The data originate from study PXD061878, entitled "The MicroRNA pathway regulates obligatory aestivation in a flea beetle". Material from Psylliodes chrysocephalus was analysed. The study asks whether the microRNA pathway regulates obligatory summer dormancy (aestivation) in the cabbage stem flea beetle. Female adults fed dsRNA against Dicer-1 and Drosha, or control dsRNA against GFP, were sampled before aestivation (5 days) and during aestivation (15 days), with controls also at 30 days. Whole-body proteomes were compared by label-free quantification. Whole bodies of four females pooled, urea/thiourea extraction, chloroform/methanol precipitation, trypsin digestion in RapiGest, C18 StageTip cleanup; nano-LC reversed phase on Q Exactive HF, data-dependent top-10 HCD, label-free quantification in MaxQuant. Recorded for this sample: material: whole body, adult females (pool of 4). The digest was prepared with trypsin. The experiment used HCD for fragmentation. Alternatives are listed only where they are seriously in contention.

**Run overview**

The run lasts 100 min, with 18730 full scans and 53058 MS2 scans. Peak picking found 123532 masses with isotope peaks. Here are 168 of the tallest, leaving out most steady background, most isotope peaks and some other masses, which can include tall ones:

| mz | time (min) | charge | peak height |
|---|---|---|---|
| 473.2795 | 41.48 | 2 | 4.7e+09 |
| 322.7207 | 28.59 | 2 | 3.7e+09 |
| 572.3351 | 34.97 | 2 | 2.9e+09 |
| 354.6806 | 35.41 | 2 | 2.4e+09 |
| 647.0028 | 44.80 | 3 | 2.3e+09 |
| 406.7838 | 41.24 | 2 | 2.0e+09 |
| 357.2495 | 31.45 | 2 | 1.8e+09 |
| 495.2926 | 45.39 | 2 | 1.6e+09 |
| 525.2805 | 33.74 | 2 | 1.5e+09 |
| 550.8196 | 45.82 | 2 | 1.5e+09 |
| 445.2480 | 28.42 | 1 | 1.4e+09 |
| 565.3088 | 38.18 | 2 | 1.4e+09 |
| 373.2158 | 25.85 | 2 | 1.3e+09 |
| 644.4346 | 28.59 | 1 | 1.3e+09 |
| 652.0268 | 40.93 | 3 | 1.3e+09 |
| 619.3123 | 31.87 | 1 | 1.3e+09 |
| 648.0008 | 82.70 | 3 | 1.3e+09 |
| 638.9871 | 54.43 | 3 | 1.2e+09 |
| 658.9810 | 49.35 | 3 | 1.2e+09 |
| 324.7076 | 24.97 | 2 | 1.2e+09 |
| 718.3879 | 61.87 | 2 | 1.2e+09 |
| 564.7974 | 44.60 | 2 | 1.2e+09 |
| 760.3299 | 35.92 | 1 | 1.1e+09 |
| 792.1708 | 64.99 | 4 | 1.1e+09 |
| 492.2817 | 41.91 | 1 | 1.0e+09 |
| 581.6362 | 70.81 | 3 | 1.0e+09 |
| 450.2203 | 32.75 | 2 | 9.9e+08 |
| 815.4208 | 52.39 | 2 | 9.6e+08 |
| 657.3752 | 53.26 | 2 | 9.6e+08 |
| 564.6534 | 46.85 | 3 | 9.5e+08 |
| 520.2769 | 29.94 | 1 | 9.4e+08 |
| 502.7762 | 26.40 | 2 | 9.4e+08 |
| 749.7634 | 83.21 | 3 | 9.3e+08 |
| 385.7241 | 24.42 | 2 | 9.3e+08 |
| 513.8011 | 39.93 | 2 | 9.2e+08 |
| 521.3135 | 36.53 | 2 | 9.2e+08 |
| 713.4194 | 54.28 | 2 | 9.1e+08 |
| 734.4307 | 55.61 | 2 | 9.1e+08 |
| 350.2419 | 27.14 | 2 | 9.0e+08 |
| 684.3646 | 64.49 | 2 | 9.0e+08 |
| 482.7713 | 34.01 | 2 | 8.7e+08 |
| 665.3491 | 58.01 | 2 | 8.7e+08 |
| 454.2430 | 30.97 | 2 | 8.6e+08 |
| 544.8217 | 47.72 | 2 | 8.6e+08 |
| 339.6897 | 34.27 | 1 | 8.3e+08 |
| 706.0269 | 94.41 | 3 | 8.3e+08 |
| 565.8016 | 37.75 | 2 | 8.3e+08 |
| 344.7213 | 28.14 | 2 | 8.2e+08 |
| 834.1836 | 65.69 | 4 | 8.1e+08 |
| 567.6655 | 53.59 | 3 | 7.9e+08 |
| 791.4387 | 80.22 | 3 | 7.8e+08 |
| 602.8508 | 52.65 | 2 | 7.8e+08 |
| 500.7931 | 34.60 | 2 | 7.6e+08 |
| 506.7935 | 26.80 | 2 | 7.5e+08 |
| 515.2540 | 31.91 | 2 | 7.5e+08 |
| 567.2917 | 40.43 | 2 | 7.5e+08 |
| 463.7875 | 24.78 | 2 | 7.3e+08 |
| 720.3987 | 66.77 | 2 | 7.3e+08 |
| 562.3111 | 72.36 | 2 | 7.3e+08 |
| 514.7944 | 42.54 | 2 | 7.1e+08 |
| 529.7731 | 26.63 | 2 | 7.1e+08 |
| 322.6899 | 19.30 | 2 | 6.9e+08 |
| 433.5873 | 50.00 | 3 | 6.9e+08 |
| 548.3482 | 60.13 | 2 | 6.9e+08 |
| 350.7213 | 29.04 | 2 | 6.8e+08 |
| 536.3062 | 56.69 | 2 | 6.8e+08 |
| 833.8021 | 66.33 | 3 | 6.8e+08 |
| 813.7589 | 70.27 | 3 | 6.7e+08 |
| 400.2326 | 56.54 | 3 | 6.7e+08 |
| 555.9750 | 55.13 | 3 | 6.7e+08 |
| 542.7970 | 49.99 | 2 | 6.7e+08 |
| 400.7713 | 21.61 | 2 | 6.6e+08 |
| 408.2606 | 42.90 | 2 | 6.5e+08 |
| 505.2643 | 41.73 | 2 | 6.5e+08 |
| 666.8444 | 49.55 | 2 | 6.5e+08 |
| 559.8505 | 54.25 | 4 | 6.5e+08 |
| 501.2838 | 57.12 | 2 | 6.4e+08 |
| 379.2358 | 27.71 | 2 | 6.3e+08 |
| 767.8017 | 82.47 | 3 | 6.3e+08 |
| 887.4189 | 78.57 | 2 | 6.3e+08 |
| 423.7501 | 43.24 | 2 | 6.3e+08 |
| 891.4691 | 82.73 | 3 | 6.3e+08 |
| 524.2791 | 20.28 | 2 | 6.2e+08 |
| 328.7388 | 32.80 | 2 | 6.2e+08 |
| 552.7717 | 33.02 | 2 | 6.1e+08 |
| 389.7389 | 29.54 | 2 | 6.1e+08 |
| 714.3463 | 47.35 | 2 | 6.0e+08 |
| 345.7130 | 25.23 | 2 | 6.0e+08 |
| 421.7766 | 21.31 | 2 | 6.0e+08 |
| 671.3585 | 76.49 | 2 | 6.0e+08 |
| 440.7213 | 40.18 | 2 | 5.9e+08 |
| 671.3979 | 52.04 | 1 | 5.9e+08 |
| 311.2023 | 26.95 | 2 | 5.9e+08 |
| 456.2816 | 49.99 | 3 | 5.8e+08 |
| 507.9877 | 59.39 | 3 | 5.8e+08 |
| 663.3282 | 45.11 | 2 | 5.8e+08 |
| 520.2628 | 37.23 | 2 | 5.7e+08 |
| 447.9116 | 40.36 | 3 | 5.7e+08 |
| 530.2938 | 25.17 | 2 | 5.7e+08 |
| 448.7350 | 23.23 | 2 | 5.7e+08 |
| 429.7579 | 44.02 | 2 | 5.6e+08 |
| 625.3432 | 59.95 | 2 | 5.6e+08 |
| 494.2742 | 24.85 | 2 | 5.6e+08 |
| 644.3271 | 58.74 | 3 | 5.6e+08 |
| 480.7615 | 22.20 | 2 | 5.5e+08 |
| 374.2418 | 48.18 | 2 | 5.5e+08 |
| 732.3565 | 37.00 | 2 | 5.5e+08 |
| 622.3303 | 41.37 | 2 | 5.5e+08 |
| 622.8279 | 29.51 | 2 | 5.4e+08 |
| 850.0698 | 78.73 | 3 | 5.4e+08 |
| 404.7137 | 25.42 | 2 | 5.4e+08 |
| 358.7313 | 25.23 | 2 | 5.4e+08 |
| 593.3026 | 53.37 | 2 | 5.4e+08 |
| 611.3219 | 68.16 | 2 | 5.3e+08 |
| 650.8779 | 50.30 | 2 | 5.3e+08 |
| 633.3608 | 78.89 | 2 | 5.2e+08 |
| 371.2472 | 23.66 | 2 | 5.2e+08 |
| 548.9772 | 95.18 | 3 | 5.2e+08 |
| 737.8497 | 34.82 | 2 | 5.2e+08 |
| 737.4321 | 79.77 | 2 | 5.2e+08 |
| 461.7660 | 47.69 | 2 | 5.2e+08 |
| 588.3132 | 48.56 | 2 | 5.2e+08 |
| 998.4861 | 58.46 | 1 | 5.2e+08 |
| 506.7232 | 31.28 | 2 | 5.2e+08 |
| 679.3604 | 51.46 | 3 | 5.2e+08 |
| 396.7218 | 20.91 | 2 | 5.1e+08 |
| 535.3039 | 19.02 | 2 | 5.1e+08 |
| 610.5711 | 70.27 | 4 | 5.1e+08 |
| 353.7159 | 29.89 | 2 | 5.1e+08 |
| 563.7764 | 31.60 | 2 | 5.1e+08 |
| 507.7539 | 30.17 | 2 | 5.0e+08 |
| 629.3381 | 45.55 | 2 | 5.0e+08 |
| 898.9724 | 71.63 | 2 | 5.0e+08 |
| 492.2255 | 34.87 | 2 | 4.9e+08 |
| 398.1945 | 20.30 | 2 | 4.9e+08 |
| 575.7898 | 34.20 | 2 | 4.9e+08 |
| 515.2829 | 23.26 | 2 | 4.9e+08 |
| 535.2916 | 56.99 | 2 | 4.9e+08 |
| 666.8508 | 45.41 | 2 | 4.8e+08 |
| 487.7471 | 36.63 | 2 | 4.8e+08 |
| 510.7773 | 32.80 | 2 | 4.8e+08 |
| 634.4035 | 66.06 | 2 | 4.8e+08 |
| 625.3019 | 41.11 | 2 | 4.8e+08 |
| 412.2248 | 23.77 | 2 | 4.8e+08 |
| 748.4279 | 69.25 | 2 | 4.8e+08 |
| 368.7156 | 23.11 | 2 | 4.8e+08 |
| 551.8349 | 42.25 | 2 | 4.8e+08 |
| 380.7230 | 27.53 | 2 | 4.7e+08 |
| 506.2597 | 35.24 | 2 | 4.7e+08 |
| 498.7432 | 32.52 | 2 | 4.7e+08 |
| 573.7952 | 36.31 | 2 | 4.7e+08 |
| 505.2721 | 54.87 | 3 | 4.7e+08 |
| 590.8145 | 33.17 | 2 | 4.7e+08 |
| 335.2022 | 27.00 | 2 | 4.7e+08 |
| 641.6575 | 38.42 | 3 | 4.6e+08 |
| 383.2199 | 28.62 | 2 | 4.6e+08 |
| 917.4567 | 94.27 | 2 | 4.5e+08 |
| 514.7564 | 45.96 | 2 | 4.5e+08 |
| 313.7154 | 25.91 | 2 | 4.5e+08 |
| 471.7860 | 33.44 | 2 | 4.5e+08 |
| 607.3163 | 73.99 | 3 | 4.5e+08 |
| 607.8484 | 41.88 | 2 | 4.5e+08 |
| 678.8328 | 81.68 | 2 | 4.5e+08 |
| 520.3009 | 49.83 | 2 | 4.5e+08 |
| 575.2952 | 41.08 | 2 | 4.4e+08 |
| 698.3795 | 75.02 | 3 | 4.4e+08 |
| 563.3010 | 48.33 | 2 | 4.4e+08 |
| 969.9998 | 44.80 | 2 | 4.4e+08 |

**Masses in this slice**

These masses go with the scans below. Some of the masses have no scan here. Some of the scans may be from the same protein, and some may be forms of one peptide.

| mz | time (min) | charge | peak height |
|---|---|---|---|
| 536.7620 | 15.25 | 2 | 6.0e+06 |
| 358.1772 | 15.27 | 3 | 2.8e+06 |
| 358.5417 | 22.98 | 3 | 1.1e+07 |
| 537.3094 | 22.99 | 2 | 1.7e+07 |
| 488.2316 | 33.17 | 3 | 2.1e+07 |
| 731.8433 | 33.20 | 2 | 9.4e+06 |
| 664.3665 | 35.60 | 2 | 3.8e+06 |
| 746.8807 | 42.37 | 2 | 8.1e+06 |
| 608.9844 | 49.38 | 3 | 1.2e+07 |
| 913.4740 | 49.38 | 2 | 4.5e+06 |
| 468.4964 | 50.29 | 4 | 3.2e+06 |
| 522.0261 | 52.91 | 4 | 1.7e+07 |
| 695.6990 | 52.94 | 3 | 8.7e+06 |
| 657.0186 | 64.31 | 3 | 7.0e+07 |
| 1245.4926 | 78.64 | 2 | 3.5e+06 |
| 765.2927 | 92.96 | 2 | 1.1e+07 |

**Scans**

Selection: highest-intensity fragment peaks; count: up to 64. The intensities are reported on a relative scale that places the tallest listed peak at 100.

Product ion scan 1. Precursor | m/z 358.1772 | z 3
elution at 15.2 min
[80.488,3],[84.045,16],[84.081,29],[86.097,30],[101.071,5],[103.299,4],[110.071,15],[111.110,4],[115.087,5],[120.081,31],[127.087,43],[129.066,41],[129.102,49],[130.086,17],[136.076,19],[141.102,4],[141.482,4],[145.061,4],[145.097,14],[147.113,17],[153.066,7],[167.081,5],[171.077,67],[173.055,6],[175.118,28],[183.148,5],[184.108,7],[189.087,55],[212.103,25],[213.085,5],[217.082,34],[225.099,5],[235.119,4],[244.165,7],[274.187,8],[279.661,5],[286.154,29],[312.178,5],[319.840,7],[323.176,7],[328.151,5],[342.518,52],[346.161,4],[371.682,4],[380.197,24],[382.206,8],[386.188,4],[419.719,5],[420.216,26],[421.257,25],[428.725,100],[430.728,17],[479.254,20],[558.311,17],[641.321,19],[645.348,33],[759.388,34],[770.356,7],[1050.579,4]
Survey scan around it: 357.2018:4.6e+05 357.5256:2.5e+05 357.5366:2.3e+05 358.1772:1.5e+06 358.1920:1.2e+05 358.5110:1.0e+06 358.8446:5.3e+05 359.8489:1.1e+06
Assigned peaks:
* 428.725 = y7++
* 189.087 = a2
* 759.388 = y6
* 217.082 = b2
* 645.348 = y5
* 120.081 = imm. F
* 286.154 = y7+++
* 175.118 = y1
* 421.257 = y3
* 212.103 = internal-PN
* 380.197 = y6++
* 558.311 = y4
* 110.071 = imm. H
* 274.187 = y2
* 323.176 = y5++
* 184.108 = internal-PN-CO
* 279.661 = y4++
* 419.719 = y7-H2O++
* 225.099 = internal-SH
* 213.085 = internal-DP
* 371.682 = y6-NH3++
What it could be:
1. TDPNSHFVR (almost certain)
From: Thioredoxin domain-containing protein 17 (PSYICH_LOCUS2446, A0A9P0G9C1)

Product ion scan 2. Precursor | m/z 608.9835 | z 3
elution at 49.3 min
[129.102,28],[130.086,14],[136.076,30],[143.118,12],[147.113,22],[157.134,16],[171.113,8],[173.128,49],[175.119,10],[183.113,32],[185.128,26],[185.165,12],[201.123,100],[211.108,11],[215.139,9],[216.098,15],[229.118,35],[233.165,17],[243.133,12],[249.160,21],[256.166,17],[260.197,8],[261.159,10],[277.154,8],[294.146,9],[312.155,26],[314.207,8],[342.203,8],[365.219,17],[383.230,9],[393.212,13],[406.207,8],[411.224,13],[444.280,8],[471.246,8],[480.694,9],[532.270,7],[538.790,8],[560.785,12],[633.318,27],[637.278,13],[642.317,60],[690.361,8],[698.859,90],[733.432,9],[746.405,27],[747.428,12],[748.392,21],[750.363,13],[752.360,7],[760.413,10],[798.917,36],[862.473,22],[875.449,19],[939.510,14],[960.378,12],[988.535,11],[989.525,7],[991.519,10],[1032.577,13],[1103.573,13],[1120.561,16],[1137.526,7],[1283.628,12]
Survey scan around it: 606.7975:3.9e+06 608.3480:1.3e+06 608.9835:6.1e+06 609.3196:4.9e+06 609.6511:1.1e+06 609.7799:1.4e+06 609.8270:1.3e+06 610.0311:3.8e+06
Assigned peaks:
* 201.123 = a2
* 698.859 = y11++
* 642.317 = y10++
* 798.917 = y13++
* 229.118 = b2
* 136.076 = imm. Y
* 129.102 = y1-H2O
* 633.318 = y10-H2O++
* 312.155 = b3-H2O
* 862.473 = y7
* 147.113 = y1
* 748.392 = y12++
* 249.160 = internal-LY-CO
* 1120.561 = y9
* 130.086 = y1-NH3
* 411.224 = b4-H2O
* 560.785 = y9++
* 1283.628 = y10
* 211.108 = b2-H2O
* 991.519 = y8
* 314.207 = internal-TVL
* 277.154 = internal-LY
* 260.197 = y2
* 444.280 = y4
What it could be:
1. EVTVLYEEDRFPSLK (almost certain)
From: Titin (PSYICH_LOCUS13790, A0A9P0D7V0)
Apparently also in the isolation window: LDLELTVEER, 2+, precursor 608.82. Ions: y1 175.119, b3 342.203, b4 471.246, y4 532.270, y6 746.405, y7 875.449, y8 988.535

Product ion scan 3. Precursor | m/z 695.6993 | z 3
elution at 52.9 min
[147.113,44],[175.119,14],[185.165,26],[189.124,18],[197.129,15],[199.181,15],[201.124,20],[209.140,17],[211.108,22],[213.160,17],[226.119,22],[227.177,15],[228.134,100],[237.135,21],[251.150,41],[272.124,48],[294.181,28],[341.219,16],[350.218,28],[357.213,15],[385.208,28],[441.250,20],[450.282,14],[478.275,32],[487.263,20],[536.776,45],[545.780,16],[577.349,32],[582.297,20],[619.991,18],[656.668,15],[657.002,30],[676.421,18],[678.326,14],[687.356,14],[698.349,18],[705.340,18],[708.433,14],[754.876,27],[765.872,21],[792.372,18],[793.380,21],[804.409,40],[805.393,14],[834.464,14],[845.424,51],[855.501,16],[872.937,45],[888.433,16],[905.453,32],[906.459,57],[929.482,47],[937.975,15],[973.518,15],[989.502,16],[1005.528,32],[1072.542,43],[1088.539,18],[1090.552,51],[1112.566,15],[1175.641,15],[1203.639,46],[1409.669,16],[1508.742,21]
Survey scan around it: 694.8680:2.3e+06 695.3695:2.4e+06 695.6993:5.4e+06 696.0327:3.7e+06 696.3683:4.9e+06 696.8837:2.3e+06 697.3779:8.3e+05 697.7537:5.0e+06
Assigned peaks:
* 228.134 = b2
* 845.424 = y6
* 929.482 = y15++
* 872.937 = y14++
* 147.113 = y1
* 251.150 = internal-LH
* 804.409 = y13++
* 478.275 = b4
* 577.349 = b5
* 294.181 = y2
* 350.218 = internal-LHV
* 754.876 = y12++
* 211.108 = b2-NH3
* 237.135 = internal-HV
* 1508.742 = y12
* 487.263 = y7++
* 441.250 = y3
* 201.124 = internal-VT
* 582.297 = y14+++
* 619.991 = y15+++
* 705.340 = y11++
* 676.421 = b6
* 1088.539 = y8
* 698.349 = y5
* 209.140 = internal-HV-CO
* 341.219 = b3
* 1409.669 = y11
* 973.518 = y7
* 1112.566 = b10
* 357.213 = internal-VVTG
* 450.282 = a4
What it could be:
1. VQLHVVTGYDKFQEFFK (almost certain)
From: Thioredoxin domain-containing protein 17 (PSYICH_LOCUS2446, A0A9P0G9C1)

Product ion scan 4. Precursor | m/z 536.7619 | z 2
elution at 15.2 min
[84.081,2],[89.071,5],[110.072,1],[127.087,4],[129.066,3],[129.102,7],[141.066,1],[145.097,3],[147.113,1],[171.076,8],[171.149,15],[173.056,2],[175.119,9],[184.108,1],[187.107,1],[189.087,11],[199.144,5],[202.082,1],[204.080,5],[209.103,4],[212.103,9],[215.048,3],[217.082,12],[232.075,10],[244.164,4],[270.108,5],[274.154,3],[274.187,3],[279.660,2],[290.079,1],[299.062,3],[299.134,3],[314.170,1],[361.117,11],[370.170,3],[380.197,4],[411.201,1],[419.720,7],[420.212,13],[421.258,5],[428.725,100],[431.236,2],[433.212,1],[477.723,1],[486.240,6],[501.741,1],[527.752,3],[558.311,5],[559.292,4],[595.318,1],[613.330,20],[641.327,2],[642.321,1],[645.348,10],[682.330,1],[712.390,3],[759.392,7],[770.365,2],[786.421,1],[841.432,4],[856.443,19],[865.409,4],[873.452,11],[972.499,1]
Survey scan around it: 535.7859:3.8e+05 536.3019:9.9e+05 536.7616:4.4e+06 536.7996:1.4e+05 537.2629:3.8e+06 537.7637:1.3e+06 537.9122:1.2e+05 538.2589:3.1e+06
The same neutral mass as scan 1, at another charge and at about the same time. The peaks in common include that scan's y2, y3, y4, y4++, y5, y6, y6++ and y7++.
Assigned peaks:
* 428.725 = y7++
* 856.443 = y7
* 420.212 = y7-NH3++
* 217.082 = b2
* 189.087 = a2
* 645.348 = y5
* 212.103 = internal-PN
* 175.119 = y1
* 419.720 = y7-H2O++
* 759.392 = y6
* 486.240 = y8++
* 421.258 = y3
* 558.311 = y4
* 380.197 = y6++
* 274.187 = y2
* 299.134 = internal-PNS
* 527.752 = p-H2O++
* 279.660 = y4++
* 184.108 = internal-PN-CO
* 110.072 = imm. H
* 477.723 = y8-NH3++
* 314.170 = y5-H2O++
* 202.082 = internal-NS
* 682.330 = internal-PNSHFV
What it could be:
1. TDPNSHFVR (almost certain)
From: Thioredoxin domain-containing protein 17 (PSYICH_LOCUS2446, A0A9P0G9C1)

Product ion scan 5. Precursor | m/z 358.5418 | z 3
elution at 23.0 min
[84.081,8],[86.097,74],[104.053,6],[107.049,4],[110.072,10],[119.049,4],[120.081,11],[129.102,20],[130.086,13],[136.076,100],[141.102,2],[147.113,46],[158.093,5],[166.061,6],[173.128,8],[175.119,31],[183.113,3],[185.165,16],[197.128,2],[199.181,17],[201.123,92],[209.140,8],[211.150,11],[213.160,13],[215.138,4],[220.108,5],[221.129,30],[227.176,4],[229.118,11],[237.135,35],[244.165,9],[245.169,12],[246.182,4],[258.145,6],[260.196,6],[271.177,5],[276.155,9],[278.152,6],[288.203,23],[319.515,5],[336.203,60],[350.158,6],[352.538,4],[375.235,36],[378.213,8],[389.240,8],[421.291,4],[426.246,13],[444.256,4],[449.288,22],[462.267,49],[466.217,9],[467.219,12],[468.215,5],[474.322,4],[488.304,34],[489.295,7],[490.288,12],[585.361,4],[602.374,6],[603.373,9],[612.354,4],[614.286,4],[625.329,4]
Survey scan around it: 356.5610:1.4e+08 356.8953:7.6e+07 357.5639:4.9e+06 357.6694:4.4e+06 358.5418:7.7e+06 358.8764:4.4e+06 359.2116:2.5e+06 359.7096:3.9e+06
Assigned peaks:
* 136.076 = imm. Y
* 201.123 = internal-SI
* 86.097 = imm. L/I
* 336.203 = b3
* 462.267 = y4
* 375.235 = y3
* 237.135 = b2
* 175.119 = y1
* 288.203 = y2
* 449.288 = b4
* 185.165 = internal-VL-CO
* 213.160 = internal-VL
* 110.072 = imm. H
* 173.128 = internal-SI-CO
* 209.140 = a2
* 271.177 = y2-NH3
* 158.093 = y1-NH3
* 352.538 = p-H2O+++
* 625.329 = y5
* 612.354 = b5
* 444.256 = y4-H2O
* 421.291 = a4
* 183.113 = internal-SI-H2O
What it could be:
1. VHVLYSSIR (almost certain)
From: Thioredoxin domain-containing protein 17 (PSYICH_LOCUS2446, A0A9P0G9C1)

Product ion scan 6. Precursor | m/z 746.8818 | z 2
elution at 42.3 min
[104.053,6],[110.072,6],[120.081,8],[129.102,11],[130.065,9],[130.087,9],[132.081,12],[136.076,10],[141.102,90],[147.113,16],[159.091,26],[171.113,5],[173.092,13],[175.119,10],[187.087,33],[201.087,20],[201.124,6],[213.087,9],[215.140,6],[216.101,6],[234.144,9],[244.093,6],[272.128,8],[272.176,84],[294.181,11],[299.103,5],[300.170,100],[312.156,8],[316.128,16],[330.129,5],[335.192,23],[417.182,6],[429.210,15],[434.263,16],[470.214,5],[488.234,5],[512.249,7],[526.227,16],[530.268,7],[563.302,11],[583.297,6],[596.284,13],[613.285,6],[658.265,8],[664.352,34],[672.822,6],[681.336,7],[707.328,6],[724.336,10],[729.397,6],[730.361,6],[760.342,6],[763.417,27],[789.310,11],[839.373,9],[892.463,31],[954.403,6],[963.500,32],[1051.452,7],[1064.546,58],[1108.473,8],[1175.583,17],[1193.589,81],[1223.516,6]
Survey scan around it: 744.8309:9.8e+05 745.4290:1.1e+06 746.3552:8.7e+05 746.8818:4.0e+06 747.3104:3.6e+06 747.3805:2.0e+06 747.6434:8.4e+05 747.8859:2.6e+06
Assigned peaks:
* 300.170 = b2
* 272.176 = a2
* 1193.589 = y11
* 1064.546 = y10
* 664.352 = y6
* 963.500 = y9
* 892.463 = y8
* 763.417 = y7
* 159.091 = imm. W
* 335.192 = y3
* 201.087 = internal-AE
* 1175.583 = y11-H2O
* 316.128 = internal-WE
* 434.263 = y4
* 147.113 = y1
* 429.210 = b3
* 173.092 = internal-TA
* 129.102 = y1-H2O
* 563.302 = y5
* 234.144 = y2
* 130.087 = y1-NH3
* 681.336 = y12-H2O++
* 512.249 = b4-H2O
* 201.124 = internal-VT
What it could be:
1. LWETAEVTEVTSK (almost certain)
From: Titin (PSYICH_LOCUS13790, A0A9P0D7V0)

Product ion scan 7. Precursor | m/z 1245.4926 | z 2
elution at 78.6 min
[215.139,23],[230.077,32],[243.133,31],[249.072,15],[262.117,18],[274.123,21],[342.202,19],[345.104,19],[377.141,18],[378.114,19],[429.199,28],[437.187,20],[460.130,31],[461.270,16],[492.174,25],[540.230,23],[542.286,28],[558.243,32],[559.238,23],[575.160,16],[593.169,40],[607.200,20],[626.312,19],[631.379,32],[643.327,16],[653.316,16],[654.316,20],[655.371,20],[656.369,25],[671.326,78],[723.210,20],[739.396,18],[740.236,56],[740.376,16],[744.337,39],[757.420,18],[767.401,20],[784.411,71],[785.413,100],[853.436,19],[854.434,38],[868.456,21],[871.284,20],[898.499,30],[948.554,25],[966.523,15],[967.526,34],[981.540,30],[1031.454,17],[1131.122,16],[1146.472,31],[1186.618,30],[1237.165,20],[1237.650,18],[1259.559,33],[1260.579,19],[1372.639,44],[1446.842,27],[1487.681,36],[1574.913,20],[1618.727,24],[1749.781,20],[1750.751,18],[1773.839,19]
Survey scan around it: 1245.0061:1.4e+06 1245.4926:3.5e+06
Assigned peaks:
* 740.236 = y6
* 1372.639 = b12
* 593.169 = y5
* 744.337 = b13++
* 1487.681 = b13
* 1259.559 = b11
* 243.133 = b2
* 1146.472 = b10
* 460.130 = internal-NDDD
* 429.199 = b4
* 492.174 = internal-FNDD
* 1618.727 = b14
* 215.139 = a2
* 540.230 = b5-NH3
* 871.284 = y7
* 1749.781 = b15
* 723.210 = y6-NH3
* 345.104 = internal-NDD
* 342.202 = internal-DLI
* 378.114 = internal-DMM
* 1031.454 = b9
* 575.160 = y5-H2O
* 249.072 = y2
What it could be:
1. LEGEQC(+57.02)DKADLIDMMFNDDDD picked at isotope +1 (almost certain)
From: Thioredoxin domain-containing protein 17 (PSYICH_LOCUS2446, A0A9P0G9C1)

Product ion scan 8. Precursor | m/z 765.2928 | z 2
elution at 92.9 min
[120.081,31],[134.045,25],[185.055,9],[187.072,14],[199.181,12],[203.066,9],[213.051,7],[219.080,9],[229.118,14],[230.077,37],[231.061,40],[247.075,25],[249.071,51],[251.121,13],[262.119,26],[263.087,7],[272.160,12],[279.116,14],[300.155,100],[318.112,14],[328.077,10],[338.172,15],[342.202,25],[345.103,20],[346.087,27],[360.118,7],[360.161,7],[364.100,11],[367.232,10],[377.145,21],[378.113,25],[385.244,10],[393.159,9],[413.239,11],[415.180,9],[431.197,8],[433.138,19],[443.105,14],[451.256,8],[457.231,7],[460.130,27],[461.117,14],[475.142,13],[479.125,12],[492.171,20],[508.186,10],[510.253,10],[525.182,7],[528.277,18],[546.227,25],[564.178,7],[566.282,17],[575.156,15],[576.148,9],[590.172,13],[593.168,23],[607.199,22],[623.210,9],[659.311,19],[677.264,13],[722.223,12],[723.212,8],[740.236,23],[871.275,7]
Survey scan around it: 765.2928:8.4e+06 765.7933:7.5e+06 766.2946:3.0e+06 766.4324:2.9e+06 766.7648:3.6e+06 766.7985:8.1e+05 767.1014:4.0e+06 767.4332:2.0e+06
Assigned peaks:
* 300.155 = b3
* 249.071 = y2
* 231.061 = y2-H2O
* 230.077 = internal-ND
* 120.081 = imm. F
* 346.087 = y3-H2O
* 460.130 = internal-NDDD
* 262.119 = internal-FN
* 378.113 = internal-DMM
* 134.045 = y1
* 342.202 = internal-DLI
* 247.075 = internal-DM
* 740.236 = y6
* 593.168 = y5
* 377.145 = internal-FND
* 345.103 = internal-NDD
* 492.171 = internal-FNDD
* 659.311 = b6
* 575.156 = y5-H2O
* 229.118 = internal-DL
* 187.072 = b2
* 279.116 = internal-MF
* 461.117 = y4-H2O
* 251.121 = internal-MF-CO
* 272.160 = a3
* 722.223 = y6-H2O
* 479.125 = y4
* 413.239 = b4
* 364.100 = y3
* 385.244 = a4
* 508.186 = internal-MFND
* 510.253 = b5-H2O
* 219.080 = internal-DM-CO
* 393.159 = internal-MFN
* 723.212 = y6-NH3
* 457.231 = internal-DLID
* 263.087 = internal-MM
* 525.182 = internal-DMMF
* 871.275 = y7
* 360.161 = internal-IDM
What it could be:
1. ADLIDMMFNDDDD (almost certain)
From: Thioredoxin domain-containing protein 17 (PSYICH_LOCUS2446, A0A9P0G9C1)

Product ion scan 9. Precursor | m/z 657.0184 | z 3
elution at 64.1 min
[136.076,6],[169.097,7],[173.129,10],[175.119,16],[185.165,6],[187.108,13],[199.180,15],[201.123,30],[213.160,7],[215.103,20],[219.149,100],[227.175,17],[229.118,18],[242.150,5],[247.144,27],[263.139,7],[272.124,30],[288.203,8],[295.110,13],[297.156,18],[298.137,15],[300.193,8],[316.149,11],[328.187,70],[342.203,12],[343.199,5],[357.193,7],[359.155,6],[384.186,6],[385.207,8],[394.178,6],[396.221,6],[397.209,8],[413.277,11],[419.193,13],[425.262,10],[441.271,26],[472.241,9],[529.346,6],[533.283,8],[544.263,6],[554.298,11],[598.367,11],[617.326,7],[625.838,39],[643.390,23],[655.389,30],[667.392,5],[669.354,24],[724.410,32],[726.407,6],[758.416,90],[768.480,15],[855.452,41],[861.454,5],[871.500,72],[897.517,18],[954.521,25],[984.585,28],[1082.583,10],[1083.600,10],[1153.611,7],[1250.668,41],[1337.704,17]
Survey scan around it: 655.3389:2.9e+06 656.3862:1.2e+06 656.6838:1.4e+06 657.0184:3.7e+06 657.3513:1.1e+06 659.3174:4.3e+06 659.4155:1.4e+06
Assigned peaks: none
What it could be: none found

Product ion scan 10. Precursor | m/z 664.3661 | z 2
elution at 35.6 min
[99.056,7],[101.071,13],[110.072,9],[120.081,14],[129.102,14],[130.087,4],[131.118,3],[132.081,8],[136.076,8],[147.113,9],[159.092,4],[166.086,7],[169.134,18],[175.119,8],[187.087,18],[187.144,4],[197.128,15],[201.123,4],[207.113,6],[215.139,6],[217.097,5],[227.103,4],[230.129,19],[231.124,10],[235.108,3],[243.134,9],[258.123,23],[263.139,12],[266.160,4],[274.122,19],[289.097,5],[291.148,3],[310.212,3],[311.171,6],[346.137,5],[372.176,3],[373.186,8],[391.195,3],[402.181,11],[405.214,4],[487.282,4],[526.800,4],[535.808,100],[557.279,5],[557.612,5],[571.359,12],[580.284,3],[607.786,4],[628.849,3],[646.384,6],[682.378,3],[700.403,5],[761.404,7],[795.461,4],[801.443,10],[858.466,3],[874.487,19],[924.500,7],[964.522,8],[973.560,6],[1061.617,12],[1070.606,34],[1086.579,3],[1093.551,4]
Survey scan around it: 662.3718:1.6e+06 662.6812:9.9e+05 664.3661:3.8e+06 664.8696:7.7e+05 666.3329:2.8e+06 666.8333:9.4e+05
Assigned peaks:
* 535.808 = y9++
* 1070.606 = y9
* 258.123 = b2
* 874.487 = y7
* 230.129 = a2
* 129.102 = y1-H2O
* 147.113 = y1
* 761.404 = y6
* 646.384 = y5
* 973.560 = y8
* 130.087 = y1-NH3
* 159.092 = imm. W
* 526.800 = b9++
* 487.282 = y8++
* 372.176 = internal-ELE
* 682.378 = internal-PVIDKE
* 310.212 = internal-PVI
* 628.849 = y10++
What it could be:
1. AWPVIDKELEK (almost certain)
From: Thioredoxin domain-containing protein 17 (PSYICH_LOCUS2446, A0A9P0G9C1)

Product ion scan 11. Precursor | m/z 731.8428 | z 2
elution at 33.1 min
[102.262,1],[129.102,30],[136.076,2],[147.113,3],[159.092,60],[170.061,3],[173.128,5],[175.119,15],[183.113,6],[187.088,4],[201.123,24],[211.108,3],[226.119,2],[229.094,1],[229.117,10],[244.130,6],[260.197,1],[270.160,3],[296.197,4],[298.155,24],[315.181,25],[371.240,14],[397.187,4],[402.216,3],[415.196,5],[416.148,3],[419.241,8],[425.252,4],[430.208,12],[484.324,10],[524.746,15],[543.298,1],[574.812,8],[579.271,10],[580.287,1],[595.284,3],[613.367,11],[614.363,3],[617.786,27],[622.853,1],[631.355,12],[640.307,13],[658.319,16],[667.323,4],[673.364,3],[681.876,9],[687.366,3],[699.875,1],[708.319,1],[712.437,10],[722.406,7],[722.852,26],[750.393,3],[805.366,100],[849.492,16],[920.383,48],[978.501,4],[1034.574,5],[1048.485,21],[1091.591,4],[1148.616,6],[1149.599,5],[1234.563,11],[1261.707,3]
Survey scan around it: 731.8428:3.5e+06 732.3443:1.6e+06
Assigned peaks:
* 805.366 = y6
* 159.092 = imm. W
* 920.383 = y7
* 617.786 = y9++
* 315.181 = internal-WK
* 201.123 = a2
* 1048.485 = y8
* 658.319 = b5
* 175.119 = y1
* 524.746 = y8++
* 640.307 = b5-H2O
* 430.208 = internal-WKD
* 1234.563 = y9
* 579.271 = y4
* 229.117 = b2
* 419.241 = y3
* 244.130 = internal-KD
* 415.196 = b3
* 667.323 = y10++
* 397.187 = b3-H2O
* 211.108 = b2-H2O
* 402.216 = y3-NH3
* 708.319 = y5
* 543.298 = b4
What it could be:
1. EVWKDPEC(+57.02)PFR (almost certain)
From: Thioredoxin domain-containing protein 17 (PSYICH_LOCUS2446, A0A9P0G9C1)

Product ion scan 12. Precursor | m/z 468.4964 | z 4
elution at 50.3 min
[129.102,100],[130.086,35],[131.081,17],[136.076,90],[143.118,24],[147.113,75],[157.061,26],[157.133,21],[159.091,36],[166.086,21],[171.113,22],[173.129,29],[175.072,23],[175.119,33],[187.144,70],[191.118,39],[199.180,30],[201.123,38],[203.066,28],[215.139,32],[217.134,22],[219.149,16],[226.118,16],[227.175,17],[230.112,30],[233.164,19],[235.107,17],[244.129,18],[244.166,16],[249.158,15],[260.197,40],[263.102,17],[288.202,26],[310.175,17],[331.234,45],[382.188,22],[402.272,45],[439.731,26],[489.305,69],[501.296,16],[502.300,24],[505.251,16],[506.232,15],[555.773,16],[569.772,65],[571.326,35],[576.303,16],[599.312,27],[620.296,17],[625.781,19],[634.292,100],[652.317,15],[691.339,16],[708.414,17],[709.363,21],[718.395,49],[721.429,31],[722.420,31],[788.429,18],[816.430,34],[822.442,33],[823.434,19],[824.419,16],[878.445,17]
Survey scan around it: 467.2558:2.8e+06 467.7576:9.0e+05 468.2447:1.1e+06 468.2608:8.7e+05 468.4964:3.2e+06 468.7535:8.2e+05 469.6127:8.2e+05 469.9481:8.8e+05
Assigned peaks:
* 634.292 = b10++
* 129.102 = y1-H2O
* 147.113 = y1
* 489.305 = y5
* 569.772 = b9++
* 402.272 = y4
* 331.234 = y3
* 260.197 = y2
* 159.091 = imm. W
* 130.086 = y1-NH3
* 230.112 = internal-SAA
* 439.731 = b7++
* 625.781 = b10-NH3++
* 878.445 = b7
* 505.251 = b8++
What it could be:
1. KPEWVTHMEELSAALK picked at isotope +2 (almost certain)
From: Titin (PSYICH_LOCUS13790, A0A9P0D7V0)

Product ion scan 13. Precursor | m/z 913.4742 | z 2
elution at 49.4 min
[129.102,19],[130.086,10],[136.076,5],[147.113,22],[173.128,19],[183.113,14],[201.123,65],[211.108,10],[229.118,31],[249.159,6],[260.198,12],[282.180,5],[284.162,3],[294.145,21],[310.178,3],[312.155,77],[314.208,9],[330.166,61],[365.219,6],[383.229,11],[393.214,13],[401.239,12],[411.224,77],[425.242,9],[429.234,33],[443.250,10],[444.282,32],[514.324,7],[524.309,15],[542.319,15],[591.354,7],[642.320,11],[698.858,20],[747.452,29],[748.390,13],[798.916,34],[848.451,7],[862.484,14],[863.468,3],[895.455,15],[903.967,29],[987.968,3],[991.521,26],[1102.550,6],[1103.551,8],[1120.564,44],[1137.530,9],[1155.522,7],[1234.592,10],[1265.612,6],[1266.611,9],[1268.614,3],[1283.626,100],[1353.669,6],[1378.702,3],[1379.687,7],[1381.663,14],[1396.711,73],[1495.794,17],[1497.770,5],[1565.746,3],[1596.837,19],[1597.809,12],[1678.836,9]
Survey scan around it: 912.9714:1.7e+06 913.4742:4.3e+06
Assigned peaks:
* 1283.626 = y10
* 411.224 = b4-H2O
* 312.155 = b3-H2O
* 1396.711 = y11
* 201.123 = a2
* 330.166 = b3
* 1120.564 = y9
* 798.916 = y13++
* 429.234 = b4
* 444.282 = y4
* 229.118 = b2
* 747.452 = y6
* 903.967 = p-H2O++
* 991.521 = y8
* 147.113 = y1
* 698.858 = y11++
* 129.102 = y1-H2O
* 1596.837 = y13
* 542.319 = b5
* 524.309 = b5-H2O
* 1381.663 = b11
* 862.484 = y7
* 748.390 = y12++
* 260.198 = y2
* 401.239 = a4
* 642.320 = y10++
* 211.108 = b2-H2O
* 1234.592 = b10
* 130.086 = y1-NH3
* 314.208 = internal-TVL
* 1266.611 = y10-NH3
* 1678.836 = b14
* 1103.551 = y9-H2O iso1
* 591.354 = y5
* 514.324 = a5
* 848.451 = y14++
* 1379.687 = y11-NH3
* 1265.612 = y10-H2O
* 1353.669 = a11
* 1102.550 = y9-H2O
* 136.076 = imm. Y
* 1565.746 = b13
* 1378.702 = y11-H2O
What it could be:
1. EVTVLYEEDRFPSLK picked at isotope +1 (almost certain)
From: Titin (PSYICH_LOCUS13790, A0A9P0D7V0)

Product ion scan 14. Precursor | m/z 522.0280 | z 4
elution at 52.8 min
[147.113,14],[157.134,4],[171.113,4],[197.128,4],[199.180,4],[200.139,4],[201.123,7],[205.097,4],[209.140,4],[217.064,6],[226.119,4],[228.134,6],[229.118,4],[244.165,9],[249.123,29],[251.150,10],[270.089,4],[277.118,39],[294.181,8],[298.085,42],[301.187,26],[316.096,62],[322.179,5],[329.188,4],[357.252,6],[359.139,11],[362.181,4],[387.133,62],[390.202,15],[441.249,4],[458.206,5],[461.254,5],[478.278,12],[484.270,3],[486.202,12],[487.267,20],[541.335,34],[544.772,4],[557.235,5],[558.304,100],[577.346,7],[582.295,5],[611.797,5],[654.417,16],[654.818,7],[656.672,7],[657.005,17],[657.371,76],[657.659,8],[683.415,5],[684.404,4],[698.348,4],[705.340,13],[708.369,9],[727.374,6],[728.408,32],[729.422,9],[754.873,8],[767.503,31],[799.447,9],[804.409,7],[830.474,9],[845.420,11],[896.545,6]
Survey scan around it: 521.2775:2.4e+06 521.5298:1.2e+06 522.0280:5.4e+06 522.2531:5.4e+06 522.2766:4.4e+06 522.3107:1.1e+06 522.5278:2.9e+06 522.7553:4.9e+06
The same neutral mass as scan 3, at another charge and at about the same time. Shared peaks include that scan's y2, y3, y5, y6, y11++, y12++, y13++ and y14+++.
Assigned peaks:
* 147.113 = y1
* 705.340 = y11++
* 478.278 = b4
* 845.420 = y6
* 754.873 = y12++
* 294.181 = y2
* 804.409 = y13++
* 654.818 = y10++
* 577.346 = b5
* 228.134 = b2
* 461.254 = b4-NH3
* 582.295 = y14+++
* 544.772 = y8++
* 441.249 = y3
* 200.139 = a2
* 698.348 = y5
What it could be:
1. VQLHVVTGYDKFQEFFK (highly likely)
From: Thioredoxin domain-containing protein 17 (PSYICH_LOCUS2446, A0A9P0G9C1)

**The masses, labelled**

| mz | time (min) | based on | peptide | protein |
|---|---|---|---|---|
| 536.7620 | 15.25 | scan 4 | TDPNSHFVR | Thioredoxin domain-containing protein 17 (A0A9P0G9C1) |
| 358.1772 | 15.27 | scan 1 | TDPNSHFVR | Thioredoxin domain-containing protein 17 (A0A9P0G9C1) |
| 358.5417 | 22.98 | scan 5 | VHVLYSSIR | Thioredoxin domain-containing protein 17 (A0A9P0G9C1) |
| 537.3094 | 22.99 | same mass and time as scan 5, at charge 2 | VHVLYSSIR | Thioredoxin domain-containing protein 17 (A0A9P0G9C1) |
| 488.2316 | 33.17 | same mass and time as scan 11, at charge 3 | EVWKDPEC(+57.02)PFR | Thioredoxin domain-containing protein 17 (A0A9P0G9C1) |
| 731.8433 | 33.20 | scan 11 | EVWKDPEC(+57.02)PFR | Thioredoxin domain-containing protein 17 (A0A9P0G9C1) |
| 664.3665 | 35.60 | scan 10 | AWPVIDKELEK | Thioredoxin domain-containing protein 17 (A0A9P0G9C1) |
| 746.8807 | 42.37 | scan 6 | LWETAEVTEVTSK | Titin (A0A9P0D7V0) |
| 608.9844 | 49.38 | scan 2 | EVTVLYEEDRFPSLK | Titin (A0A9P0D7V0) |
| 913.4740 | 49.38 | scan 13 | EVTVLYEEDRFPSLK picked at isotope +1 | Titin (A0A9P0D7V0) |
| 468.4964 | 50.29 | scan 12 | KPEWVTHMEELSAALK picked at isotope +2 | Titin (A0A9P0D7V0) |
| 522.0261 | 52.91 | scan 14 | VQLHVVTGYDKFQEFFK | Thioredoxin domain-containing protein 17 (A0A9P0G9C1) |
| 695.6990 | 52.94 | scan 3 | VQLHVVTGYDKFQEFFK | Thioredoxin domain-containing protein 17 (A0A9P0G9C1) |
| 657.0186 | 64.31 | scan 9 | unassigned | - |
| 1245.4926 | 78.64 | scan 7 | LEGEQC(+57.02)DKADLIDMMFNDDDD picked at isotope +1 | Thioredoxin domain-containing protein 17 (A0A9P0G9C1) |
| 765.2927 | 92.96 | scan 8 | ADLIDMMFNDDDD | Thioredoxin domain-containing protein 17 (A0A9P0G9C1) |

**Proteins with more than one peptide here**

- Scans 1, 3, 4, 5, 7, 8, 10, 11 and 14: 7 peptides of Thioredoxin domain-containing protein 17 (PSYICH_LOCUS2446, A0A9P0G9C1). These scans cover residues 19-35, 44-52, 66-85, 92-102 and 124-144 of its 144 residues.
- Scans 2, 6, 12 and 13: 3 peptides of Titin (PSYICH_LOCUS13790, A0A9P0D7V0). These scans cover residues 2661-2676, 2990-3004 and 3076-3088 of its 3948 residues.